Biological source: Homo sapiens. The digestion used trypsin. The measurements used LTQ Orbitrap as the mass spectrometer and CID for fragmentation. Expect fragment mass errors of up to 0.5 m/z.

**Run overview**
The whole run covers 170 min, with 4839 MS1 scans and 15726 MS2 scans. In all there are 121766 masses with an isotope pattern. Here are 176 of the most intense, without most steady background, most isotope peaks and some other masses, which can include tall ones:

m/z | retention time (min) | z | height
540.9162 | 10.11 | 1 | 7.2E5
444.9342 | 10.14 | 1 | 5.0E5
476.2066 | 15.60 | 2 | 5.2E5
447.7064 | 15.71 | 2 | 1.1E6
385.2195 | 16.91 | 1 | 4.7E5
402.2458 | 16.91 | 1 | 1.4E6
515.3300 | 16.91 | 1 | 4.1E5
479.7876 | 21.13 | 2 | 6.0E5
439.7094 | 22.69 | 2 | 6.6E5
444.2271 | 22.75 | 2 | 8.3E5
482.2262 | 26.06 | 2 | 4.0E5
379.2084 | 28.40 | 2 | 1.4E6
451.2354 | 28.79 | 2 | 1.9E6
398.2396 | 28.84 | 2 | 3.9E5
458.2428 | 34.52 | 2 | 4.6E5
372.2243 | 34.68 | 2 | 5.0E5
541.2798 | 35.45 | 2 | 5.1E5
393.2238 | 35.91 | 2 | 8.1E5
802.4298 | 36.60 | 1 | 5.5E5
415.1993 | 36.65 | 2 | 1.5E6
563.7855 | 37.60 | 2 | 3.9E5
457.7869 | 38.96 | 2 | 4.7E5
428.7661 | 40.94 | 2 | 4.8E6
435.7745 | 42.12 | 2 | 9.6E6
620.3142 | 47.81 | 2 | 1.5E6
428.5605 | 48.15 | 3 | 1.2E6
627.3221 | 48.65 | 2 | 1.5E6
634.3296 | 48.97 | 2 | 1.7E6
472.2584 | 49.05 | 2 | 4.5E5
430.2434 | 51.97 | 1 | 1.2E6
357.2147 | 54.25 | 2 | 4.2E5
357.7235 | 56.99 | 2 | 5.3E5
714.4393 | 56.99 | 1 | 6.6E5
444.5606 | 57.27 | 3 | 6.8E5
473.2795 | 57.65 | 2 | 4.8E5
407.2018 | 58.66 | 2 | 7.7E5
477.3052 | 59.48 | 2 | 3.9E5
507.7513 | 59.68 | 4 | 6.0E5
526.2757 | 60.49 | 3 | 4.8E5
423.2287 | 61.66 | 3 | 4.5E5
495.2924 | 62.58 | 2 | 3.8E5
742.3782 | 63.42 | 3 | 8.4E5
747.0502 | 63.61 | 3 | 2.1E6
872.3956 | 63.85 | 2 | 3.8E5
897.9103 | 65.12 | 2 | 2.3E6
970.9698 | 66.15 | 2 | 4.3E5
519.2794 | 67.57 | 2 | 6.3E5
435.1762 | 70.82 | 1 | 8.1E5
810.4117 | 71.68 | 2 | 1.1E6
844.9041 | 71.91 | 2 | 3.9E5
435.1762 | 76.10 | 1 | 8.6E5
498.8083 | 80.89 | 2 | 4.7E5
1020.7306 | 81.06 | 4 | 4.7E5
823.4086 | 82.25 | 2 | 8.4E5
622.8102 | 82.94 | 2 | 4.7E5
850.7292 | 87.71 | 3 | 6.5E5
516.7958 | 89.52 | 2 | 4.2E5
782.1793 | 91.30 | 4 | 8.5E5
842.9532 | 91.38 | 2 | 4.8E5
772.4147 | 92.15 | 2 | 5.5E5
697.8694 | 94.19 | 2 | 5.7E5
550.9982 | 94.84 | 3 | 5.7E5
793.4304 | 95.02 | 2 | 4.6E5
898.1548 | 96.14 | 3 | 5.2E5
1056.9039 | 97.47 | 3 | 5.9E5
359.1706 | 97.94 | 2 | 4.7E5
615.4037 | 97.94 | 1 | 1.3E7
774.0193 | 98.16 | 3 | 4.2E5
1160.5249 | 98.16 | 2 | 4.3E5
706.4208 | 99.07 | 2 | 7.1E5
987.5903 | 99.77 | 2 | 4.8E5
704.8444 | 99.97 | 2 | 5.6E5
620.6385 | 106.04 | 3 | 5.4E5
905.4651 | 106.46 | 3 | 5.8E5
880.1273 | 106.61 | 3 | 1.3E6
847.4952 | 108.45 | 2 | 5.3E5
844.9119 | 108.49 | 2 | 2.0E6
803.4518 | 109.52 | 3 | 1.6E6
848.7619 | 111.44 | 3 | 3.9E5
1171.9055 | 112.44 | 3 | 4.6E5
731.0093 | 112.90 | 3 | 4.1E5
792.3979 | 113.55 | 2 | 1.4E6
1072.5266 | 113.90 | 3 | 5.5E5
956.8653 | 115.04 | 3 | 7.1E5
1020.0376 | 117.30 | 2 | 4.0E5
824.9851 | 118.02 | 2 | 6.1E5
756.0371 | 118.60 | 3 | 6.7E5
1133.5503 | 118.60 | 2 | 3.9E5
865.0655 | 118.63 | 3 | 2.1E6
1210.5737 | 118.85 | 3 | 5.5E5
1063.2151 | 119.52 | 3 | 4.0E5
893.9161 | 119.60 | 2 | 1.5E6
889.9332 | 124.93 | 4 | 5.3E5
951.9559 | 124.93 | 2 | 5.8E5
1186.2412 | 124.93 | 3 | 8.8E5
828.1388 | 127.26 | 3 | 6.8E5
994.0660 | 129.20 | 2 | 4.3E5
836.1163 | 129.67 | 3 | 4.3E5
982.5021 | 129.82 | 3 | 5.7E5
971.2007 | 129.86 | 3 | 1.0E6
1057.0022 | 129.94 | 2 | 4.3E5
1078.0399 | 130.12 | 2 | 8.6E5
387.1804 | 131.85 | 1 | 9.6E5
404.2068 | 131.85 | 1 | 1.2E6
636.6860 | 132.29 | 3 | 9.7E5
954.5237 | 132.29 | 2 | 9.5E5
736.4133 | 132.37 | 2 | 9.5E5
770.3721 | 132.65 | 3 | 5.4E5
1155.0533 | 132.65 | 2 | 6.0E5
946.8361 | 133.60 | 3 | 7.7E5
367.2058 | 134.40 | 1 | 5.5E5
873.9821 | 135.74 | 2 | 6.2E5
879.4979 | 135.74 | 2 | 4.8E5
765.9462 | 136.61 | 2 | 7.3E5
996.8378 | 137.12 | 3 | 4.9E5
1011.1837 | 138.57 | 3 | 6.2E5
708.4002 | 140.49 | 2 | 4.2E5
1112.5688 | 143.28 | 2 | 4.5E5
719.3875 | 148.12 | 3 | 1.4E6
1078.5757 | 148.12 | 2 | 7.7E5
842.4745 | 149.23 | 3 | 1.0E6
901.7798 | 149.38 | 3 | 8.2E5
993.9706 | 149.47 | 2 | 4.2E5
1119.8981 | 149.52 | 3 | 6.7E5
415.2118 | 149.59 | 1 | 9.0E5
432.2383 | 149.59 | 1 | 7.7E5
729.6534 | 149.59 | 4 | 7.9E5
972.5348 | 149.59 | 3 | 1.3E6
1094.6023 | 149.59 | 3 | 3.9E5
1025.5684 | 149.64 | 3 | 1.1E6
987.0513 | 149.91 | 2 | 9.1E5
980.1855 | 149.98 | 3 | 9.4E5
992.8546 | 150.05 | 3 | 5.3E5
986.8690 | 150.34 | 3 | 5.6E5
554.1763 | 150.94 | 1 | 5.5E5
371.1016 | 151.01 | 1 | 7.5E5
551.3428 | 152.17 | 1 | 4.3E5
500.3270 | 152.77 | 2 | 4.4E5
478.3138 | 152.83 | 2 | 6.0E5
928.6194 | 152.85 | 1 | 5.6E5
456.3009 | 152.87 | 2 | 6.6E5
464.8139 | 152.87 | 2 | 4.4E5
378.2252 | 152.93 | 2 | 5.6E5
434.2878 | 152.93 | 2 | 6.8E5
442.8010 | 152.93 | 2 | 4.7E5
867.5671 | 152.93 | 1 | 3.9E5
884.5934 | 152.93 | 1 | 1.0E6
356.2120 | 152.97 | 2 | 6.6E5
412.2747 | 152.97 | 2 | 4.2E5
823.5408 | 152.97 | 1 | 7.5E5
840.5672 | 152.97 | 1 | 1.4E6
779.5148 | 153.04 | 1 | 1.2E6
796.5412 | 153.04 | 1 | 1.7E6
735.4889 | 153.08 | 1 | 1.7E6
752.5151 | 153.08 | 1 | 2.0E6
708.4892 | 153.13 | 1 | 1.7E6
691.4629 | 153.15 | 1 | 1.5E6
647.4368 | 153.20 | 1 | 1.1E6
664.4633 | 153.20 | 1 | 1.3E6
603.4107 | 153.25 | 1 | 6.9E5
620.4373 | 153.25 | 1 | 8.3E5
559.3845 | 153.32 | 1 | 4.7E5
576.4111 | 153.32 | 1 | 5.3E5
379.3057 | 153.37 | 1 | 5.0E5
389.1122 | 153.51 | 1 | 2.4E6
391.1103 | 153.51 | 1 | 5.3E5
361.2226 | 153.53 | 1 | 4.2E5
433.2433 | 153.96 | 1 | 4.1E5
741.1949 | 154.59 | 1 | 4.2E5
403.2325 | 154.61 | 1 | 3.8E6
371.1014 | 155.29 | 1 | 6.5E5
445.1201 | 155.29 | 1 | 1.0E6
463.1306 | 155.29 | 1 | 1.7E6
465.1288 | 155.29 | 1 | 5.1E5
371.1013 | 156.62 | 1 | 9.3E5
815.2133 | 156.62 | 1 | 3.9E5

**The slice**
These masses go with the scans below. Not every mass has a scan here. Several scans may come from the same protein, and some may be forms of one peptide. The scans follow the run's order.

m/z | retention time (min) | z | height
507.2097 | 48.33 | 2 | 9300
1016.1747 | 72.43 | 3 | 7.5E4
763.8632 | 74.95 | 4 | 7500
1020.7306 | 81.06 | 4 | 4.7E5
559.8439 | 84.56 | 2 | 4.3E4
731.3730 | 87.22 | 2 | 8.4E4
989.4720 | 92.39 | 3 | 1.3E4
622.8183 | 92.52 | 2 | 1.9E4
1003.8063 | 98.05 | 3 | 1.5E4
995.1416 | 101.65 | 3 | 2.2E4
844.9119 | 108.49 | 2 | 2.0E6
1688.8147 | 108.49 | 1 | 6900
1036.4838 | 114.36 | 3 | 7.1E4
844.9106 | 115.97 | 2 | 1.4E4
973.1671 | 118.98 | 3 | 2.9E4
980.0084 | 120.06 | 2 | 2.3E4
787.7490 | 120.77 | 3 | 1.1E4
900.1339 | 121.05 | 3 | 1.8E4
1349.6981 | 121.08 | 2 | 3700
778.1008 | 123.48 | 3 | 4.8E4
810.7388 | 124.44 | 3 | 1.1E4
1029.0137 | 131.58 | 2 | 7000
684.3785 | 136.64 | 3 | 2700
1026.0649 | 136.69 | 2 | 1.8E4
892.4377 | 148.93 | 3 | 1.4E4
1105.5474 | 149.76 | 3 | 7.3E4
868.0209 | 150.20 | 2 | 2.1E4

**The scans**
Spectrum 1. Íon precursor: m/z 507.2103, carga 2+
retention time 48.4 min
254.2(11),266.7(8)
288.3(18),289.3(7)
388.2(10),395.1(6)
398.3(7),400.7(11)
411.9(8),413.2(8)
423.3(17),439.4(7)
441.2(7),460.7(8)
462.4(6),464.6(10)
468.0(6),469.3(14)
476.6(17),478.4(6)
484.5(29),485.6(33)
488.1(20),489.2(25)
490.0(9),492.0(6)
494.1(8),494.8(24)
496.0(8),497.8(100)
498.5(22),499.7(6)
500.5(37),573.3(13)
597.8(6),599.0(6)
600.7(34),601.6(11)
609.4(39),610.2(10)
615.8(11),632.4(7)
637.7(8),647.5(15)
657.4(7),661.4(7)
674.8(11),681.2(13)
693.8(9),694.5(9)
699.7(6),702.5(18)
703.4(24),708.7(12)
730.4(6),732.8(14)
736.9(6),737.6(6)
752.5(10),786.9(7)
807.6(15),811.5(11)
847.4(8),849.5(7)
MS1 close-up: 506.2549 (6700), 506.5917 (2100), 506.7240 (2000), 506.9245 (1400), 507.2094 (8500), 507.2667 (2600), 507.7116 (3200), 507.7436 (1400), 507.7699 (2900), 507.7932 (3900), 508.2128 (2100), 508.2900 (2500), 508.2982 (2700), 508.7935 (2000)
Fragment annotation: 647.5 [y6]; 807.6 [y7 +C(cam)]; 681.2 [b5]; 752.5 [b6 +A]; 849.5 [b7-H2O]; 497.8 [p-H2O 2+]
Best hit: (carb)-YC(cam)AGWADK
Reliability: 0.40
Protein: Aldehyde dehydrogenase 1A1 (ALDH1A1, P00352), if the peptide is right

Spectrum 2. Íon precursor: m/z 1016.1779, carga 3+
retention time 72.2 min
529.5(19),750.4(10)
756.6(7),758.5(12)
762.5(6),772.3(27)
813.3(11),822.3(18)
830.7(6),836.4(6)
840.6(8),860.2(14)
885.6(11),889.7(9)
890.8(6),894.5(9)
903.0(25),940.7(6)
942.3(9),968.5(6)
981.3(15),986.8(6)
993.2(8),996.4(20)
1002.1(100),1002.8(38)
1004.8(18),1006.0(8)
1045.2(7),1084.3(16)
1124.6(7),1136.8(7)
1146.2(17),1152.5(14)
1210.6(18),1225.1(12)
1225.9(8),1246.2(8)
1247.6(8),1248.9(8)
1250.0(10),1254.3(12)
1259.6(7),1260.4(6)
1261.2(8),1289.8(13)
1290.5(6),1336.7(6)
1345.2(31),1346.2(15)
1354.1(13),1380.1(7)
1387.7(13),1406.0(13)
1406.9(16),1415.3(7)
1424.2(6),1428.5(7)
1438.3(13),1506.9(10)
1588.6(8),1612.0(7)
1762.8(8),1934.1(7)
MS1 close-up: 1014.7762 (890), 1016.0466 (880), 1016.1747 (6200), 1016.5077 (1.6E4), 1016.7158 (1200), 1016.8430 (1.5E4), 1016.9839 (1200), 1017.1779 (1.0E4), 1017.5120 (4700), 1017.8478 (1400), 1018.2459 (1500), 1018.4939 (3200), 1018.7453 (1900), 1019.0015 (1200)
Fragment annotation: 529.5 [y5]; 756.6 [y7 +QV]; 885.6 [y8 +E]; 1225.1 [y21 2+]; 836.4 [y22 3+ +G]; 860.2 [y23 3+ +A]; 1354.1 [y24 2+ +E]; 940.7 [y25 3+ +I]; 772.3 [b14 2+]; 1146.2 [b20 2+]; 903.0 [b16 2+ or y24 3+]; 1406.0 [y12 or b13]
Best hit: (carb)-LAIEAGFHHIDSAHVYNNEEQVGLAIR
Reliability: 0.30
Protein: Aldo-keto reductase family 1 member C2 (AKR1C2, P52895), if the peptide is right

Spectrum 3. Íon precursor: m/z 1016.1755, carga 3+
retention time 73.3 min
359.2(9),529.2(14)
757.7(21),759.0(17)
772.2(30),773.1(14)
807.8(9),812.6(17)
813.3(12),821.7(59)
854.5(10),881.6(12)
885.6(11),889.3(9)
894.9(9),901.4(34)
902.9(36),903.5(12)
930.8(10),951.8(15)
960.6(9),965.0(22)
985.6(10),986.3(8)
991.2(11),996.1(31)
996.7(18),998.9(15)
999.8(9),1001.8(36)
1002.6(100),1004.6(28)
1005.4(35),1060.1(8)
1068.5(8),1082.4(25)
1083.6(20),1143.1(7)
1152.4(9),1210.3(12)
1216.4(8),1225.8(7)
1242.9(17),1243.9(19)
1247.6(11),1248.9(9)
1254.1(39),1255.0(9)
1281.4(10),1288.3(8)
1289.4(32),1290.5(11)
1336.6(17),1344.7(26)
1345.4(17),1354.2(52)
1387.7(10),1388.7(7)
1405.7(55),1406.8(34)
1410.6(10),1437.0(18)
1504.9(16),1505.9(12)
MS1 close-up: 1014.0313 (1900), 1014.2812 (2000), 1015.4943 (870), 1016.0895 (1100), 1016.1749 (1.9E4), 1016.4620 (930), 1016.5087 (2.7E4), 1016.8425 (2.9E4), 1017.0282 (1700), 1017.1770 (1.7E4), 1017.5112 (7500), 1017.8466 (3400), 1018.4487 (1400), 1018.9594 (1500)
Fragment annotation: 359.2 [y3 +AIR]; 529.2 [y5 +GL]; 885.6 [y8 +EQV]; 1242.9 [y11 +NNE]; 1504.9 [y13 +VY]; 1254.1 [y22 2+]; 1289.4 [y23 2+ +A]; 1410.6 [y25 2+ +IE]; 1247.6 [b11]; 772.2 [b14 2+ +SAH]; 1210.3 [b21 2+]; 1288.3 [b23 2+ +VG]; 812.6 [b15-H2O 2+ or y14-H2O 2+]; 821.7 [y14 2+ or b15 2+]; 902.9 [b16 2+ or y24 3+]; 1344.7 [b24 2+ or y24-H2O 2+]; 1387.7 [y12-H2O or b13-H2O]; 1405.7 [y12 or b13]; 1437.0 [b26 2+ or y26-H2O 2+]; 1505.9 [y13 isotope]
Best hit: (carb)-LAIEAGFHHIDSAHVYNNEEQVGLAIR
Reliability: 0.55
Protein: Aldo-keto reductase family 1 member C2 (AKR1C2, P52895), if the peptide is right

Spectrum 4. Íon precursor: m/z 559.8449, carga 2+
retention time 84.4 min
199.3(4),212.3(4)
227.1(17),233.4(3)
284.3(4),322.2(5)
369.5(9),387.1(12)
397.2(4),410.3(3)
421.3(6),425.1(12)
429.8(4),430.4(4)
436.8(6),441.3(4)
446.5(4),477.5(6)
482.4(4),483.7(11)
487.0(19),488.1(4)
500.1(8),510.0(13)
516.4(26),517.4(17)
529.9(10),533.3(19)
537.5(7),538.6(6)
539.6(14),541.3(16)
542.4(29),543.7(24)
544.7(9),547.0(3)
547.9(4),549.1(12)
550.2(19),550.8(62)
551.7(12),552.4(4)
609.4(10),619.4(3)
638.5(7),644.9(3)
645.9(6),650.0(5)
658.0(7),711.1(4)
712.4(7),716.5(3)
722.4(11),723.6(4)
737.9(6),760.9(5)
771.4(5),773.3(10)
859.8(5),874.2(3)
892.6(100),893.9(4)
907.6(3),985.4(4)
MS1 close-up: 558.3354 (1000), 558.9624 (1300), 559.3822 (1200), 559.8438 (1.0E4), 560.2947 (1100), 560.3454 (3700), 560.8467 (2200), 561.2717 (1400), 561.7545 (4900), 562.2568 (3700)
Fragment annotation: 609.4 [y5]; 722.4 [y6 +L]; 892.6 [y8 +GL]; 227.1 [b2 +IL]; 284.3 [b3 +G]; 397.2 [b4 +L]; 199.3 [a2]; 482.4 [a5]; 550.8 [p-H2O 2+]; 723.6 [y6 isotope]
Best hit: ILGLLDAYLK
Reliability: 0.95
Protein: Elongation factor 1-gamma (EEF1G, P26641)

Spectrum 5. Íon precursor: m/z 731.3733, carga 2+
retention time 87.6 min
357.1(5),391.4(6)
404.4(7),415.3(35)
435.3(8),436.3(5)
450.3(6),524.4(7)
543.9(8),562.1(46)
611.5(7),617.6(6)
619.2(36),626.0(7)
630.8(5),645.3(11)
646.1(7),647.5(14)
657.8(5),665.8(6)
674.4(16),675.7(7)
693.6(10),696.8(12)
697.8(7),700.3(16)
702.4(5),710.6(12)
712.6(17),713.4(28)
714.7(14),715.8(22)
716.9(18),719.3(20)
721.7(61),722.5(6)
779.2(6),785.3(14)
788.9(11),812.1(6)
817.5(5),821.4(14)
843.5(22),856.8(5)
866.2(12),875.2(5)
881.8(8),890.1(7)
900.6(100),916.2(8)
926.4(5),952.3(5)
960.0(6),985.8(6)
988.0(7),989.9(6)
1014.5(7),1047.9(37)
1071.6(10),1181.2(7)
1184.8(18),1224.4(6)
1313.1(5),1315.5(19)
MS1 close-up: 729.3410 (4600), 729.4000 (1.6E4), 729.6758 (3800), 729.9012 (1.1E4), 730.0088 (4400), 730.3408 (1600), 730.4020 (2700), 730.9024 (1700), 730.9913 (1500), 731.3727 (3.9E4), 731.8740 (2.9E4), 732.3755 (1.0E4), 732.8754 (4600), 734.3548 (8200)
Fragment annotation: 391.4 [y3 +IMK]; 647.5 [y5 +QQ]; 843.5 [y7 +PV]; 900.6 [y8 +G]; 1047.9 [y9 +F]; 524.4 [y9 2+]; 645.3 [y11 2+ +EI]; 415.3 [b3 +(carb)-EEI]; 562.1 [b4 +F]; 619.2 [b5 +G]; 1071.6 [b9]; 1184.8 [b10 +I]; 1315.5 [b11 +M]; 926.4 [b8-NH3]; 722.5 [p-H2O 2+]
Best hit: (carb)-EEIFGPVQQIMK
Reliability: 0.90
Protein: Aldehyde dehydrogenase 1A1 (ALDH1A1, P00352)

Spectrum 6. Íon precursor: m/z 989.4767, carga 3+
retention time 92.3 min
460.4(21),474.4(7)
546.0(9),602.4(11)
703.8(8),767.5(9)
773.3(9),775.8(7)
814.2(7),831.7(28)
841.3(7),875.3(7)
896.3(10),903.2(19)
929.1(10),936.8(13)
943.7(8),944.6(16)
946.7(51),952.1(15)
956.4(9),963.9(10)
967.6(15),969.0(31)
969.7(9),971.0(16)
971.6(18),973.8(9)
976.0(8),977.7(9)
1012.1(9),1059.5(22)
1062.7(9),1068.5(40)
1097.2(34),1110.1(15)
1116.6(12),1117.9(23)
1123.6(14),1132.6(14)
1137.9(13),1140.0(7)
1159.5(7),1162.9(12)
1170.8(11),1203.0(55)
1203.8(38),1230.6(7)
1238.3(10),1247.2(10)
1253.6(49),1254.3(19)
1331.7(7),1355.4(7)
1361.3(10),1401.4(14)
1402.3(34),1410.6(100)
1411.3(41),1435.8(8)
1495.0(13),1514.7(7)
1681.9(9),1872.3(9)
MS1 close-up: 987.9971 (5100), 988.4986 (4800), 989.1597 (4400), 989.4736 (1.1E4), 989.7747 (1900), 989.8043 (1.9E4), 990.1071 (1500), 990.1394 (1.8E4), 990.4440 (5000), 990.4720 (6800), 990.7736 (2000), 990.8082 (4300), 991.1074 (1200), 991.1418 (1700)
Fragment annotation: 474.4 [y4]; 602.4 [y5 +Q]; 944.6 [y8 +LQT]; 841.3 [y14 2+]; 1116.6 [b10]; 903.2 [b16 2+]; 946.7 [b17 2+ +S]; 1012.1 [b18 2+ +M]; 1068.5 [b19 2+ +L]; 1132.6 [b20 2+ +Q]; 1247.2 [b22 2+ +TQ]; 1361.3 [b24 2+ +DL]; 1410.6 [b25 2+ +V]; 1059.5 [b19-H2O 2+]; 1123.6 [b20-H2O 2+]; 1238.3 [b22-H2O 2+]
Best hit: DHSVAESLNYVASWNMSMLQTQDLVK
Reliability: 0.90
Protein: Delta(3,5)-Delta(2,4)-dienoyl-CoA isomerase, mitochondrial (ECH1, Q13011)

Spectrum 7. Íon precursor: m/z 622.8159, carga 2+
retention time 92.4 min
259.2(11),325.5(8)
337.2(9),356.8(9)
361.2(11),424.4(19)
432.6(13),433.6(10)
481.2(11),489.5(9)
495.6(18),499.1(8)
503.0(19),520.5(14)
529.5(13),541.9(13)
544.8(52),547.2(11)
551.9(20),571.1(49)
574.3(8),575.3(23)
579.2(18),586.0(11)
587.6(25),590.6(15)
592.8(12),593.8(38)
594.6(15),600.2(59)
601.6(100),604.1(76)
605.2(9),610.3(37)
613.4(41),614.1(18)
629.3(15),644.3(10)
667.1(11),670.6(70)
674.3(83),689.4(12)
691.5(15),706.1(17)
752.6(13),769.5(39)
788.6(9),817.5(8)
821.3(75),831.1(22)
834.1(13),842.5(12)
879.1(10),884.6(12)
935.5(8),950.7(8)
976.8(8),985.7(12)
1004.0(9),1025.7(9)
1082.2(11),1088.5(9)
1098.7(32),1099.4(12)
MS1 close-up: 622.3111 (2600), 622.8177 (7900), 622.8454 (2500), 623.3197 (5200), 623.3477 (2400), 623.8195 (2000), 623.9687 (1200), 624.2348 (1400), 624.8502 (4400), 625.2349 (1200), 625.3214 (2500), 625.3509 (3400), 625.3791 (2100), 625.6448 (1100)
Fragment annotation: 424.4 [y3 +NYK]; 571.1 [y4 +F]; 670.6 [y5 +V]; 769.5 [y6 +V]; 884.6 [y7 +D]; 1088.5 [y9 +GF]; 544.8 [y9 2+]; 361.2 [b3 +(carb)-LGF]; 575.3 [b5 +DV]; 674.3 [b6 +V]; 821.3 [b7 +F]; 935.5 [b8 +N]; 1098.7 [b9 +Y]; 613.4 [p-H2O 2+]
Best hit: (carb)-LGFDVVFNYK
Reliability: 0.90
Protein: Prostaglandin reductase 1 (PTGR1, Q14914)

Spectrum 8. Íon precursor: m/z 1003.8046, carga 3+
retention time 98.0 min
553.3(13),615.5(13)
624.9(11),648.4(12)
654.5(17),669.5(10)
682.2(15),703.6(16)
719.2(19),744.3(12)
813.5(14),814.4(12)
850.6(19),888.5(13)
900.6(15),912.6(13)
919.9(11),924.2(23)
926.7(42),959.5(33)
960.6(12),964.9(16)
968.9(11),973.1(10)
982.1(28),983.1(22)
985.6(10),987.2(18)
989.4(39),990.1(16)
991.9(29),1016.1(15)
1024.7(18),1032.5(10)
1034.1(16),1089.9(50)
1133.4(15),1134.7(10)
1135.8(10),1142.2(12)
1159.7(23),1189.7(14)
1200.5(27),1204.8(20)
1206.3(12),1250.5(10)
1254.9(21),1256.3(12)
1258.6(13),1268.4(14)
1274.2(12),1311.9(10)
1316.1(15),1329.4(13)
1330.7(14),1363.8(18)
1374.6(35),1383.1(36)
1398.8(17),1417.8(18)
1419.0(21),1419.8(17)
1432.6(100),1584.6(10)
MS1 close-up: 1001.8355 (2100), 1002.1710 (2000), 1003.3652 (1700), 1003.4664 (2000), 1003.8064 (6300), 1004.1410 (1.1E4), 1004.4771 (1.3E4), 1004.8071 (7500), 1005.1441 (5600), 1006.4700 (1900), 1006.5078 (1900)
Fragment annotation: 553.3 [b5]; 682.2 [b6 +E]; 1159.7 [b10]; 1258.6 [b11 +V]; 1329.4 [b12 +A]; 1089.9 [b19 2+]; 1204.8 [b21 2+ +QT]; 1383.1 [b24 2+ +QDL]; 1432.6 [b25 2+ +V]; 813.5 [y7-H2O]
Best hit: (carb)-DHSVAESLNYVASWNMSMLQTQDLVK
Reliability: 0.35
Protein: Delta(3,5)-Delta(2,4)-dienoyl-CoA isomerase, mitochondrial (ECH1, Q13011), if the peptide is right

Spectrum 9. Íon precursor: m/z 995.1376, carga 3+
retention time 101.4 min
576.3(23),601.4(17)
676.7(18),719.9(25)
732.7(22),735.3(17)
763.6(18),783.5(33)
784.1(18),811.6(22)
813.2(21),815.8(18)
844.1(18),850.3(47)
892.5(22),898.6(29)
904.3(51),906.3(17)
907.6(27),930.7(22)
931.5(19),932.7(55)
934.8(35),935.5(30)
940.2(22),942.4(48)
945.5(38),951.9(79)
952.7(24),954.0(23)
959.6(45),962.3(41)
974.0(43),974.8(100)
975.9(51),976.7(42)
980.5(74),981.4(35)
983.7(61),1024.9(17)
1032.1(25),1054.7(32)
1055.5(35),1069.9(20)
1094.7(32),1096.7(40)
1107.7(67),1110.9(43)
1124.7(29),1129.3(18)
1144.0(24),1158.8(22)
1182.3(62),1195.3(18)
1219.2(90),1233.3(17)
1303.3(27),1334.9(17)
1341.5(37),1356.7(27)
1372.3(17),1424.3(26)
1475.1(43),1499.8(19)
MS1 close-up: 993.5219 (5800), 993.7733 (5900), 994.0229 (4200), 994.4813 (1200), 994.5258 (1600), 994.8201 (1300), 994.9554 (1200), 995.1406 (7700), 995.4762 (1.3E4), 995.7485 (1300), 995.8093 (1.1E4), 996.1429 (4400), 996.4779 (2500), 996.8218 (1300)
Fragment annotation: 1054.7 [y10]; 850.3 [b9]; 763.6 [b16 2+]; 1182.3 [b24 2+]
Best hit: YVPGSASMGTTMAGVDPFTGNSAYRSAASK via the M+2 peak
Reliability: 0.35
Next best: ISAPSMPEYDTDTPLNETDTTITVMLK (0.10)
Protein: Phospholipase A-2-activating protein (PLAA, Q9Y263), if the peptide is right

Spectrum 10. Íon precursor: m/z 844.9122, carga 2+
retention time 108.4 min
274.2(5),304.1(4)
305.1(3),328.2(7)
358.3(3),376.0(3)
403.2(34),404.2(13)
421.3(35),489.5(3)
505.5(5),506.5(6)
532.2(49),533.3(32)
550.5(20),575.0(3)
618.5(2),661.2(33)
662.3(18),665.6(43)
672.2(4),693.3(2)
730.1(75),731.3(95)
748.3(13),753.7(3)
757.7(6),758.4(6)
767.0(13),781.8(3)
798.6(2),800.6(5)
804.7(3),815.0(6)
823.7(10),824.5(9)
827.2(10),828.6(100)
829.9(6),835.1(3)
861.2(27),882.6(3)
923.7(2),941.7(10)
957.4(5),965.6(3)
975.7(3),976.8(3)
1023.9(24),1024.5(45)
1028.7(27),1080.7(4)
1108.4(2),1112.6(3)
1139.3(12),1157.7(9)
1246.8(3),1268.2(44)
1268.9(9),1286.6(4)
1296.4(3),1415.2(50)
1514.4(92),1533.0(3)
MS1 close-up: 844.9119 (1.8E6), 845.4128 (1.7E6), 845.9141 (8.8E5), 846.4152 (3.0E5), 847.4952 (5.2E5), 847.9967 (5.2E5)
Fragment annotation: 274.2 [y2 +VR]; 421.3 [y3 +F]; 550.5 [y4 +E]; 665.6 [y5 +D]; 828.6 [y6 +Y]; 941.7 [y7 +I]; 1028.7 [y8 +S]; 1157.7 [y9 +E]; 1286.6 [y10 +E]; 693.3 [y11 2+ +V]; 767.0 [y12 2+ +F]; 304.1 [b2 +(carb)-IF]; 403.2 [b3 +V]; 532.2 [b4 +E]; 661.2 [b5 +E]; 748.3 [b6 +S]; 861.2 [b7 +I]; 1024.5 [b8 +Y]; 1139.3 [b9 +D]; 404.2 [b3 isotope]; 662.3 [b5 isotope]
Best hit: (carb)-IFVEESIYDEFVR
Reliability: 0.90
Protein: Aldehyde dehydrogenase 1A1 (ALDH1A1, P00352)

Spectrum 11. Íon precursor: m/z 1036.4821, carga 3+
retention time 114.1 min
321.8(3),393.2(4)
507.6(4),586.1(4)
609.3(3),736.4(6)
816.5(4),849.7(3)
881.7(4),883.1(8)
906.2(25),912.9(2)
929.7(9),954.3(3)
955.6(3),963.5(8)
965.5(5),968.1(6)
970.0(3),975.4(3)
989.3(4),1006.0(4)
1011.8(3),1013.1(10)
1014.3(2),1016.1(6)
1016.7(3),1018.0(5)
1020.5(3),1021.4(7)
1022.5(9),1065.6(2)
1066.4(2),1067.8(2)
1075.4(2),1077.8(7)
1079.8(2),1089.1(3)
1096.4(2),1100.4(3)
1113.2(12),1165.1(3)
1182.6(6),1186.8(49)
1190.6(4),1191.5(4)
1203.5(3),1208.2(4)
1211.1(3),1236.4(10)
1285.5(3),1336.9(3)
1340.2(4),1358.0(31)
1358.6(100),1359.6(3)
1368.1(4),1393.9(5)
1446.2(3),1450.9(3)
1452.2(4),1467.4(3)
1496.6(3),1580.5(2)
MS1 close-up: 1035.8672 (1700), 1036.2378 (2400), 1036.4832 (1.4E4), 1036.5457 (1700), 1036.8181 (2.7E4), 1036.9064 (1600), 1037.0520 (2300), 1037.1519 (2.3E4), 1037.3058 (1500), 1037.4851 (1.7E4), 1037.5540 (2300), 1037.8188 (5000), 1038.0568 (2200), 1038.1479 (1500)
Fragment annotation: 963.5 [y17 2+]; 1013.1 [y18 2+ +V]; 1077.8 [y19 2+ +E]; 1113.2 [y20 2+ +A]; 1186.8 [y21 2+ +F]; 1236.4 [y22 2+ +V]; 1358.6 [y24 2+ +PF]; 1393.9 [y25 2+ +A]; 929.7 [y25 3+]; 393.2 [b3 +(carb)-YDA]; 736.4 [b6 +PFV]; 1182.6 [b10]; 906.2 [y24 3+ or y16 2+]
Best hit: (carb)-YDAPFVFAEVNADVVDWIQQDDGSVHK
Reliability: 0.40
Protein: Protein-glutamine gamma-glutamyltransferase 2 (TGM2, P21980), if the peptide is right

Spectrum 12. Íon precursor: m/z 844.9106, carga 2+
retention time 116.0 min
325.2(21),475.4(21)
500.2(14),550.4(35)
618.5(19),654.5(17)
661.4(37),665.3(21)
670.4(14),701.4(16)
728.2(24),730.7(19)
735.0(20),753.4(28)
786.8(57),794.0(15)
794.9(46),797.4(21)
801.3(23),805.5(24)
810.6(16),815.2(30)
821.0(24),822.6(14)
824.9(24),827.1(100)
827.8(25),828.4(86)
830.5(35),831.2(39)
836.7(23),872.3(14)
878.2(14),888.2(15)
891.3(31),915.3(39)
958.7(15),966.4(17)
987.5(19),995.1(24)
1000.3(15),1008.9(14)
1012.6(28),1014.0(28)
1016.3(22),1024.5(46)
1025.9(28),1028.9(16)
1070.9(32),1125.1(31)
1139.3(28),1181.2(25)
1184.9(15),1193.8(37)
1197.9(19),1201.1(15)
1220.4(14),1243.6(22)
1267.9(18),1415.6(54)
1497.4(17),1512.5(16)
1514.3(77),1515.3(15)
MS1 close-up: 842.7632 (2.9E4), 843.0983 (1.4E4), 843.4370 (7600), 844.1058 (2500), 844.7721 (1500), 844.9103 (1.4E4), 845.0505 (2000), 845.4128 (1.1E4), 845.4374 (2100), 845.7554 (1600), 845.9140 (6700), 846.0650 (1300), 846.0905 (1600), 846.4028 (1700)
Same precursor as scan 10, but 8 min later. The peaks in common include that scan's b5, b8, y4, y5 and y6.
Fragment annotation: 550.4 [y4]; 665.3 [y5 +D]; 828.4 [y6 +Y]; 661.4 [b5]; 1024.5 [b8 +SIY]; 1415.6 [b11 +DEF]
Best hit: (carb)-IFVEESIYDEFVR
Reliability: 0.90
Protein: Aldehyde dehydrogenase 1A1 (ALDH1A1, P00352)

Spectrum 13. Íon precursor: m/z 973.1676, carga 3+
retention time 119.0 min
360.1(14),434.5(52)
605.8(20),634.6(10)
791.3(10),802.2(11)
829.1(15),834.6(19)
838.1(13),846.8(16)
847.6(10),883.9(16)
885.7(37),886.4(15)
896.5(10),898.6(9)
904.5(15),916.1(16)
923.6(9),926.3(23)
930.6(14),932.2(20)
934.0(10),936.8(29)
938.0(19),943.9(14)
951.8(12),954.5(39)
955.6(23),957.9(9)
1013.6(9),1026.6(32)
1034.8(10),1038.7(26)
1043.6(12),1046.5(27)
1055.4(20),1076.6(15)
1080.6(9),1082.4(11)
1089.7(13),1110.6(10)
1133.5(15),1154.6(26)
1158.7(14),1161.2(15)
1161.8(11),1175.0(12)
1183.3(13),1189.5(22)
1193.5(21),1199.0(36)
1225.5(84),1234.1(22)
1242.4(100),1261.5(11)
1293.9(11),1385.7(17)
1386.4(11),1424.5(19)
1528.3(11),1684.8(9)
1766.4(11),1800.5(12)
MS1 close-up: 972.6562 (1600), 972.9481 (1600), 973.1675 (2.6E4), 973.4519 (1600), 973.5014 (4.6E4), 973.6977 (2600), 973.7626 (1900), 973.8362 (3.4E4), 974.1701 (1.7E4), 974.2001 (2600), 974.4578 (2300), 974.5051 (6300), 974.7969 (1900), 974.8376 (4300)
Fragment annotation: 434.5 [y4]; 846.8 [y16 2+]; 932.2 [y18 2+ +VA]; 1161.2 [y22 2+]; 926.3 [b8]; 1055.4 [b9 +E]; 1154.6 [b10 +V]; 1225.5 [b11 +A]; 1424.5 [b13 +QA]; 883.9 [b16 2+ +NDI]; 1199.0 [b22 2+]; 1242.4 [b23 2+ +S]; 1386.4 [b26 2+ +SAE]; 1133.5 [y11-H2O or b21-H2O 2+]
Best hit: (carb)-DLVLLSEIEVAQANDIISSTEISSAEK
Reliability: 0.35
Protein: Microtubule-associated protein 4 (MAP4, P27816), if the peptide is right

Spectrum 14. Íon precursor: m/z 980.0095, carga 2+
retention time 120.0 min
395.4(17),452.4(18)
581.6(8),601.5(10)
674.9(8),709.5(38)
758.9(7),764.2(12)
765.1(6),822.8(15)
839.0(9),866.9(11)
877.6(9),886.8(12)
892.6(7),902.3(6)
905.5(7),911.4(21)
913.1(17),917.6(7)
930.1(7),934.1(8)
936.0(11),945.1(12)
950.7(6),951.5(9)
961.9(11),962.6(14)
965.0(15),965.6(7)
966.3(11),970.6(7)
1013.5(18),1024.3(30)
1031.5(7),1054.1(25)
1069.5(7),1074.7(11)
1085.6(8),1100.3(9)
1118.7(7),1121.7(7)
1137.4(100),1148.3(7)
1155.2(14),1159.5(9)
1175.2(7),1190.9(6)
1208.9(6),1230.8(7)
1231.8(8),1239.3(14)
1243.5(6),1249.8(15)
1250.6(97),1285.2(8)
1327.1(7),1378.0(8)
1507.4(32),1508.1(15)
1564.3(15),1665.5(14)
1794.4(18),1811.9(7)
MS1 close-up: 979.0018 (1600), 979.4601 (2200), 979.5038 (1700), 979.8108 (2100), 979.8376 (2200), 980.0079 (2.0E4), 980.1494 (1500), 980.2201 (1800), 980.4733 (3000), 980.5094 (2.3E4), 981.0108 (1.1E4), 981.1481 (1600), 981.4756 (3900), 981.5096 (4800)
Fragment annotation: 395.4 [y3 +TFK]; 452.4 [y4 +G]; 581.6 [y5 +E]; 709.5 [y6 +Q]; 822.8 [y7 +L]; 902.3 [y15 2+]; 911.4 [b7]; 1024.3 [b8 +L]; 1137.4 [b9 +I]; 1250.6 [b10 +L]; 1508.1 [b12 +QE]; 917.6 [y8-H2O]; 1031.5 [y9-NH3]; 601.5 [b5-H2O]
Best hit: (carb)-LFVESYELILQEGTFK
Reliability: 0.90
Protein: Mucin-5B (MUC5B, Q9HC84)

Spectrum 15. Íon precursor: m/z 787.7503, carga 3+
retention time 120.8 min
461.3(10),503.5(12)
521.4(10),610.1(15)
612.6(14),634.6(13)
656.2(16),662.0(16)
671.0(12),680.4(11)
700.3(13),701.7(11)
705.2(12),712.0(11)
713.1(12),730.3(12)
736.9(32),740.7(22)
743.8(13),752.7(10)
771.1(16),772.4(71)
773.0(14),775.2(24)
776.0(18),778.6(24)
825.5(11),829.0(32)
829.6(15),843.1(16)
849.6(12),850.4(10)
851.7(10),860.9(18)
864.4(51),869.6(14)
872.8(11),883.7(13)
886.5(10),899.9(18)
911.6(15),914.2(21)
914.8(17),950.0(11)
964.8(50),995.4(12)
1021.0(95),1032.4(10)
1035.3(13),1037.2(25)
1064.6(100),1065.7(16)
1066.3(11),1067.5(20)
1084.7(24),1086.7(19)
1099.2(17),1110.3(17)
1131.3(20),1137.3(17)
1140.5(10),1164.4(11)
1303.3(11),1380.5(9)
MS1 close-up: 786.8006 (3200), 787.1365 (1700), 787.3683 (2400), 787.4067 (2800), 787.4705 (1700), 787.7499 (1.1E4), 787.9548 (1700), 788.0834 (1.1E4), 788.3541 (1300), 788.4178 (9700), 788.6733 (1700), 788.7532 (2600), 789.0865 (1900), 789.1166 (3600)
Fragment annotation: 705.2 [y7]; 752.7 [y15 2+]; 1110.3 [y21 2+]; 740.7 [y21 3+]; 680.4 [b12 2+]; 736.9 [b13 2+ +L]; 772.4 [b14 2+ +A]; 829.0 [b15 2+ +L]; 864.4 [b16 2+ +A]; 899.9 [b17 2+ +A]; 964.8 [b18 2+ +E]; 1021.0 [b19 2+ +I]; 1064.6 [b20 2+ +S]
Best hit: (carb)-VFPDKEVMLDAALALAAEISSK
Reliability: 0.85
Protein: Delta(3,5)-Delta(2,4)-dienoyl-CoA isomerase, mitochondrial (ECH1, Q13011)

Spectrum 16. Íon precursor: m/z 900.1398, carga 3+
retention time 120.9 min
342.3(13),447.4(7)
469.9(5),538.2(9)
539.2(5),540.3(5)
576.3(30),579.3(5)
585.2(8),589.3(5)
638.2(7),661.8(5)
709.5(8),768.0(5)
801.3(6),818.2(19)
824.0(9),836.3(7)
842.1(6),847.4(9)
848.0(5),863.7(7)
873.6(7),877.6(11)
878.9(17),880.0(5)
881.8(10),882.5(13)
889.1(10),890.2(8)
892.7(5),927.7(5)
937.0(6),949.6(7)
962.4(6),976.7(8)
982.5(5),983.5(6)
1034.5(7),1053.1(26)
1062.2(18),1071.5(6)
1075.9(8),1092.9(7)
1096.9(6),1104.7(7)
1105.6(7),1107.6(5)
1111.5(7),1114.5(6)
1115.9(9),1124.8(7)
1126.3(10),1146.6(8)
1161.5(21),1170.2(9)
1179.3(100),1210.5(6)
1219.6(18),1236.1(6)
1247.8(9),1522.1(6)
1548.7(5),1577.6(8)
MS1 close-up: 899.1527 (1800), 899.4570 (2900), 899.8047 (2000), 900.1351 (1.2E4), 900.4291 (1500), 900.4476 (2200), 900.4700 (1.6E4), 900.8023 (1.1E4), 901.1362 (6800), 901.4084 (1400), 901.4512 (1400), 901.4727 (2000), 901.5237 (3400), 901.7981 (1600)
Fragment annotation: 447.4 [y3 +WNK]; 576.3 [y4 +E]; 1179.3 [y21 2+]; 342.3 [b3 +NNI]; 976.7 [b9]; 1146.6 [b11 +GI]; 1062.2 [b20 2+]; 1219.6 [b22 2+ +EW]; 768.0 [y13-H2O 2+]; 1170.2 [y21-H2O 2+]; 1053.1 [b20-H2O 2+]
Best hit: NNIPEPVVIGIVWSSVMSTVEWNK
Reliability: 0.90
Protein: eIF5-mimic protein 2 (BZW1, Q7L1Q6)

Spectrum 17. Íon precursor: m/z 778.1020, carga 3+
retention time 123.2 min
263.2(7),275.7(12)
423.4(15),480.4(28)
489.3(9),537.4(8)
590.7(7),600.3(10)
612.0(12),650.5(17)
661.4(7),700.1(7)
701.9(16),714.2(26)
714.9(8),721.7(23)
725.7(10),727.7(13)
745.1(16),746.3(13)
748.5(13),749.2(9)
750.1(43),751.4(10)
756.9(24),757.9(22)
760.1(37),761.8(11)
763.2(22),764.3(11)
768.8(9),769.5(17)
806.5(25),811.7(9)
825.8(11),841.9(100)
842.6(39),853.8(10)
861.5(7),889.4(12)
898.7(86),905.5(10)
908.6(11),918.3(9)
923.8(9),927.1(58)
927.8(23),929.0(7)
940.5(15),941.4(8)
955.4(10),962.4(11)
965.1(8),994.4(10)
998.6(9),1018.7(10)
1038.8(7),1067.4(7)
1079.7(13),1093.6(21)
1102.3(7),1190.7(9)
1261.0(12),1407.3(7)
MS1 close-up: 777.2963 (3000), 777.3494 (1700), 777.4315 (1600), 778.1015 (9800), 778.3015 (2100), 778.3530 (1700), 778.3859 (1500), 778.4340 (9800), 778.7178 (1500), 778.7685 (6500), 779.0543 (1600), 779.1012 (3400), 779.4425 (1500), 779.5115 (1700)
Fragment annotation: 423.4 [y3 +EFK]; 480.4 [y4 +G]; 537.4 [y5 +G]; 650.5 [y6 +I]; 721.7 [y7 +A]; 905.5 [y9 +AL]; 1018.7 [y10 +I]; 1190.7 [y12 +GD]; 714.9 [b13 2+]; 750.1 [b14 2+ +A]; 806.5 [b15 2+ +L]; 841.9 [b16 2+ +A]; 898.7 [b17 2+ +I]; 927.1 [b18 2+ +G]; 918.3 [b18-H2O 2+]
Best hit: (carb)-SVKPQILSVFGDIALAIGGEFK
Reliability: 0.65
Protein: Importin subunit beta-1 (KPNB1, Q14974), if the peptide is right

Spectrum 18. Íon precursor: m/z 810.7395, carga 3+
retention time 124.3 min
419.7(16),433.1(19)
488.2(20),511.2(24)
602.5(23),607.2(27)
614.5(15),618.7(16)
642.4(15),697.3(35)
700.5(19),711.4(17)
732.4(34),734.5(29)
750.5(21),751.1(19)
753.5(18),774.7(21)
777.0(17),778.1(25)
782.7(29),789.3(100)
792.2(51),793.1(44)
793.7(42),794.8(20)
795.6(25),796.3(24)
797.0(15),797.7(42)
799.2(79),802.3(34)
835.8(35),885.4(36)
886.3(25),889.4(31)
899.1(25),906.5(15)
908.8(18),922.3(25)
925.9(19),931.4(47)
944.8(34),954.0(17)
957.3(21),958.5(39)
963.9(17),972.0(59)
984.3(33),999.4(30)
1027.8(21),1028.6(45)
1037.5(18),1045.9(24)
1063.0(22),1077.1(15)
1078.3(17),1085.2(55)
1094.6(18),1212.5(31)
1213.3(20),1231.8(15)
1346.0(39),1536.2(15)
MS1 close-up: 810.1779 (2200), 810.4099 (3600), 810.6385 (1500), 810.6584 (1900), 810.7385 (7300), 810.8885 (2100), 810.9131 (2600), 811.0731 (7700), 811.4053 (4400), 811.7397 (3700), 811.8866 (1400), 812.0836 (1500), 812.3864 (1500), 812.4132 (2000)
Fragment annotation: 488.2 [y4]; 908.8 [y15 2+]; 944.8 [y16 2+ +A]; 753.5 [y19 3+ +KIE]; 984.3 [b8]; 1212.5 [b10 +DI]; 607.2 [b10 2+]; 972.0 [b16 2+]; 1028.6 [b17 2+ +L]; 1085.2 [b18 2+ +L]; 792.2 [b13-H2O 2+]; 1213.3 [b10 isotope]
Best hit: (carb)-EKIEAELQDIC(cam)NDVLELLDK
Reliability: 0.30
Protein: 14-3-3 protein beta/alpha (YWHAB, P31946), if the peptide is right

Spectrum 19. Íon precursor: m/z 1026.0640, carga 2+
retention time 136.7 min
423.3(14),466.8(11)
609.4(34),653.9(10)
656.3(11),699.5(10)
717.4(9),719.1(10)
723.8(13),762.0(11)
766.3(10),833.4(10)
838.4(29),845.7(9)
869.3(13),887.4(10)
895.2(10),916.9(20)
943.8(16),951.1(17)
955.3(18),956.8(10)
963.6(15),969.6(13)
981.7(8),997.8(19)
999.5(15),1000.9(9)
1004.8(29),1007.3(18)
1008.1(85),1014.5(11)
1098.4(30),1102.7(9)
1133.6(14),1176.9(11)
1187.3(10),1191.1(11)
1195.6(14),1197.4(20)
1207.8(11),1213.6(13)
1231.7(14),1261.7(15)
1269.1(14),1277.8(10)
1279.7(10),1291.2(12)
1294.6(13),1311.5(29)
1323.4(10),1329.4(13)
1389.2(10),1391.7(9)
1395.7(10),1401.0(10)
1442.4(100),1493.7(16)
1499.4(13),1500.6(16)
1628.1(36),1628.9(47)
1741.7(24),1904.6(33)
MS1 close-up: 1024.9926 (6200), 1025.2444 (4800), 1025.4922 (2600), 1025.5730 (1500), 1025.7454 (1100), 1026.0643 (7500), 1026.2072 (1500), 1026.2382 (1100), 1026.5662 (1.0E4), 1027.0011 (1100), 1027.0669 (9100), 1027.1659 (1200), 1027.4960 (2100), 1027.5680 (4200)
Fragment annotation: 609.4 [y4]; 1195.6 [y9]; 1294.6 [y10 +V]; 1395.7 [y11 +T]; 656.3 [b6]; 955.3 [b9 +TVV]; 1329.4 [b12 +C(cam)TL]; 1442.4 [b13 +L]; 1628.9 [b14 +W]; 1741.7 [b15 +L]; 1904.6 [b16 +Y]; 1311.5 [b12-H2O]
Best hit: (carb)-VTLADITVVC(cam)TLLWLYK
Reliability: 0.90
Protein: Elongation factor 1-gamma (EEF1G, P26641)

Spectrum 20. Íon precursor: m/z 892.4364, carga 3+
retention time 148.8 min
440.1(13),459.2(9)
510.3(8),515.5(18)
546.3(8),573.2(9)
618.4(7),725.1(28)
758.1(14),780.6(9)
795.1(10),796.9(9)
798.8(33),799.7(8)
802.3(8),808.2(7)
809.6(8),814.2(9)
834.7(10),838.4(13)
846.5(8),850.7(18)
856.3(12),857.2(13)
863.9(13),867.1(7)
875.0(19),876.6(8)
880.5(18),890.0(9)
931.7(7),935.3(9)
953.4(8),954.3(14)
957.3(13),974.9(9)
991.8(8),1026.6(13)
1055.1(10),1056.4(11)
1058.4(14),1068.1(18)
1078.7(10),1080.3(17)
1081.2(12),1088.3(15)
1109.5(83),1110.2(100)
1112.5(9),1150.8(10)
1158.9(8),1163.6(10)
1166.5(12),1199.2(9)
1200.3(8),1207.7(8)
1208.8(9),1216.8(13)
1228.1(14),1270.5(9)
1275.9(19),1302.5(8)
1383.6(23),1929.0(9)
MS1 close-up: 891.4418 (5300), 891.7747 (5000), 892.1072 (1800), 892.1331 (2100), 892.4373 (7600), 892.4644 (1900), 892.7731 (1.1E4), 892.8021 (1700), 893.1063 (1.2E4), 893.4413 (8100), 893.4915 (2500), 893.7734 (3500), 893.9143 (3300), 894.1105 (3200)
Fragment annotation: 618.4 [y10 2+]; 725.1 [y13 2+ +GVG]; 798.8 [y14 2+ +F]; 1109.5 [y20 2+]; 1166.5 [y21 2+ +L]; 1216.8 [y22 2+ +T]; 809.6 [b7]; 880.5 [b8 +A]; 1383.6 [b13]; 1929.0 [b18]; 1207.7 [b22 2+ or y22-H2O 2+]
Best hit: (carb)-SLTLGYMAEAFGVGVEFIDQELSR
Reliability: 0.40
Protein: 26S proteasome non-ATPase regulatory subunit 6 (PSMD6, Q15008), if the peptide is right

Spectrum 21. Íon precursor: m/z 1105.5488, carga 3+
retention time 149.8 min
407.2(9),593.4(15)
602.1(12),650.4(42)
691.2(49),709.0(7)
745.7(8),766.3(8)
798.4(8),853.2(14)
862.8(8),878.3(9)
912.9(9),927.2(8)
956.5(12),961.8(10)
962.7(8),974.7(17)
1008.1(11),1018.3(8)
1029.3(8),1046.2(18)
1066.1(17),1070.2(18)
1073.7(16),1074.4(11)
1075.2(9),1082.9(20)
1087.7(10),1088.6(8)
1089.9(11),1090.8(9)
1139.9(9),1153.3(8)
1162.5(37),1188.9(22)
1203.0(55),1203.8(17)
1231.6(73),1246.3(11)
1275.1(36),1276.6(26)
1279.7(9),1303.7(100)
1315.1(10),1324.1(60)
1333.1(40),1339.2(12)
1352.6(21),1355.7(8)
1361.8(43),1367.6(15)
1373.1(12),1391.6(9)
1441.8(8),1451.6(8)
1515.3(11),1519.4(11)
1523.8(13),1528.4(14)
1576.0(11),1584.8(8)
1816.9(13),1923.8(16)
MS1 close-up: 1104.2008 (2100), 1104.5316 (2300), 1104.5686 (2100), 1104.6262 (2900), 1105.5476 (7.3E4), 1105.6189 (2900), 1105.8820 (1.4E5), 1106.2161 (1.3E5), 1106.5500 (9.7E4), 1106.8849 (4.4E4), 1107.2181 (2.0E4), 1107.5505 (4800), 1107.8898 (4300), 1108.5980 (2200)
Fragment annotation: 407.2 [y3 +FLK]; 593.4 [y5 +GE]; 650.4 [y6 +G]; 862.8 [y8 +VL]; 1203.8 [y11 +LVE]; 1391.6 [y13 +ST]; 1203.0 [y23 2+]; 1231.6 [y24 2+ +G]; 1275.1 [y25 2+ +S]; 1303.7 [y26 2+ +G]; 1339.2 [y27 2+ +A]; 709.0 [b6]; 766.3 [b7 +G]; 853.2 [b8 +S]; 912.9 [b18 2+]; 1923.8 [b19 +V]; 1162.5 [b23 2+]; 1276.6 [b25 2+ +EV]; 1333.1 [b26 2+ +L]; 1361.8 [b27 2+ +G]; 1528.4 [b30 2+ +GEF]; 1584.8 [b31 2+ +L]; 691.2 [b6-H2O]; 1324.1 [b26-H2O 2+]; 1352.6 [b27-H2O 2+]; 1519.4 [b30-H2O 2+]; 1576.0 [b31-H2O 2+]
Best hit: (carb)-MFQSTAGSGGVQEDALMAVSTLVEVLGGEFLK
Reliability: 0.40
Protein: Importin subunit beta-1 (KPNB1, Q14974), if the peptide is right

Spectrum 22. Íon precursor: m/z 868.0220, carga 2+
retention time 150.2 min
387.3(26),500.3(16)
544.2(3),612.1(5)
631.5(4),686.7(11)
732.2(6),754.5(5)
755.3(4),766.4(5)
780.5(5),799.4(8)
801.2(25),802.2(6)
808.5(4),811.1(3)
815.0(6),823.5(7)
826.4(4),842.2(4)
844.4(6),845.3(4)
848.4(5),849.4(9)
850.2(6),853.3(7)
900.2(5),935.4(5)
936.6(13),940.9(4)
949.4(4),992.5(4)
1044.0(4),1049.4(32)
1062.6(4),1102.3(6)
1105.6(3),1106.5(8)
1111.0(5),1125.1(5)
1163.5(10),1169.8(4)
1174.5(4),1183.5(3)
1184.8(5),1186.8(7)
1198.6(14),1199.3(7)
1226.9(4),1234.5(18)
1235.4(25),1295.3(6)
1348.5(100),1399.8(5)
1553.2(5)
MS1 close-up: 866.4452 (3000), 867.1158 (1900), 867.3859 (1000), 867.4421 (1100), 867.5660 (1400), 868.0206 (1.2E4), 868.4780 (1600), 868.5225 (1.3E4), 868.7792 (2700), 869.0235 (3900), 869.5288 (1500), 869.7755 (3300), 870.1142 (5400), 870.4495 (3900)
Fragment annotation: none made
Best hit: no confident match

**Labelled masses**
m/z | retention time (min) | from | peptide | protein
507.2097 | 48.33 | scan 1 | (carb)-YC(cam)AGWADK (only a guess) | ALDH1A1, if the peptide is right
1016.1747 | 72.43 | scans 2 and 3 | (carb)-LAIEAGFHHIDSAHVYNNEEQVGLAIR (uncertain) | AKR1C2, if the peptide is right
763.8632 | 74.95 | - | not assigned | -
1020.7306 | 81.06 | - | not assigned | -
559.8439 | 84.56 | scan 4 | ILGLLDAYLK | EEF1G
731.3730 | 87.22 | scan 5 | (carb)-EEIFGPVQQIMK | ALDH1A1
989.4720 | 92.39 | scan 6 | DHSVAESLNYVASWNMSMLQTQDLVK | ECH1
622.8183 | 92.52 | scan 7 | (carb)-LGFDVVFNYK | PTGR1
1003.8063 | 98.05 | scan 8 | (carb)-DHSVAESLNYVASWNMSMLQTQDLVK (only a guess) | ECH1, if the peptide is right
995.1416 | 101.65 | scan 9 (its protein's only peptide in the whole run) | YVPGSASMGTTMAGVDPFTGNSAYRSAASK via the M+2 peak (only a guess) | PLAA, if the peptide is right (rests on one peptide)
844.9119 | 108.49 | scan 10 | (carb)-IFVEESIYDEFVR | ALDH1A1
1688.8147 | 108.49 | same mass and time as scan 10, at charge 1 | (carb)-IFVEESIYDEFVR | ALDH1A1
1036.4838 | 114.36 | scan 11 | (carb)-YDAPFVFAEVNADVVDWIQQDDGSVHK (only a guess) | TGM2, if the peptide is right
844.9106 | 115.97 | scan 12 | (carb)-IFVEESIYDEFVR | ALDH1A1
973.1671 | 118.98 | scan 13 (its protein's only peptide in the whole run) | (carb)-DLVLLSEIEVAQANDIISSTEISSAEK (only a guess) | MAP4, if the peptide is right (rests on one peptide)
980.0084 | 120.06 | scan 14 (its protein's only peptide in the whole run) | (carb)-LFVESYELILQEGTFK | MUC5B (rests on one peptide)
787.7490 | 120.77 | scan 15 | (carb)-VFPDKEVMLDAALALAAEISSK | ECH1
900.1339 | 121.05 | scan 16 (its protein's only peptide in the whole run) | NNIPEPVVIGIVWSSVMSTVEWNK | BZW1 (rests on one peptide)
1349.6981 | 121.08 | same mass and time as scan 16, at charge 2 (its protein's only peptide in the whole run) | NNIPEPVVIGIVWSSVMSTVEWNK | BZW1 (rests on one peptide)
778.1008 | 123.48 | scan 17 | (carb)-SVKPQILSVFGDIALAIGGEFK (uncertain) | KPNB1, if the peptide is right
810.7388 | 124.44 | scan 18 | (carb)-EKIEAELQDIC(cam)NDVLELLDK (only a guess) | YWHAB, if the peptide is right
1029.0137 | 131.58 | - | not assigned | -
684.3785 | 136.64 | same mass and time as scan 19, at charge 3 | (carb)-VTLADITVVC(cam)TLLWLYK | EEF1G
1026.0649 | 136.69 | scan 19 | (carb)-VTLADITVVC(cam)TLLWLYK | EEF1G
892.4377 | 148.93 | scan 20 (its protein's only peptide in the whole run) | (carb)-SLTLGYMAEAFGVGVEFIDQELSR (only a guess) | PSMD6, if the peptide is right (rests on one peptide)
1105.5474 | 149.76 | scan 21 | (carb)-MFQSTAGSGGVQEDALMAVSTLVEVLGGEFLK (only a guess) | KPNB1, if the peptide is right
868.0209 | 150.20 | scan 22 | not assigned | -

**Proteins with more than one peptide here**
- Scans 4 and 19: 2 peptides of Elongation factor 1-gamma (EEF1G, P26641). These scans cover residues 138-147 and 157-173 of its 437 residues.
- Scans 5, 10 and 12: 2 peptides of Aldehyde dehydrogenase 1A1 (ALDH1A1, P00352). These scans cover residues 309-321 and 399-410 of its 501 residues. Scan 1 may belong here too.
- Scans 6 and 15: 2 peptides of Delta(3,5)-Delta(2,4)-dienoyl-CoA isomerase, mitochondrial (ECH1, Q13011). These scans cover residues 246-267 and 284-309 of its 328 residues. Scan 8 may belong here too.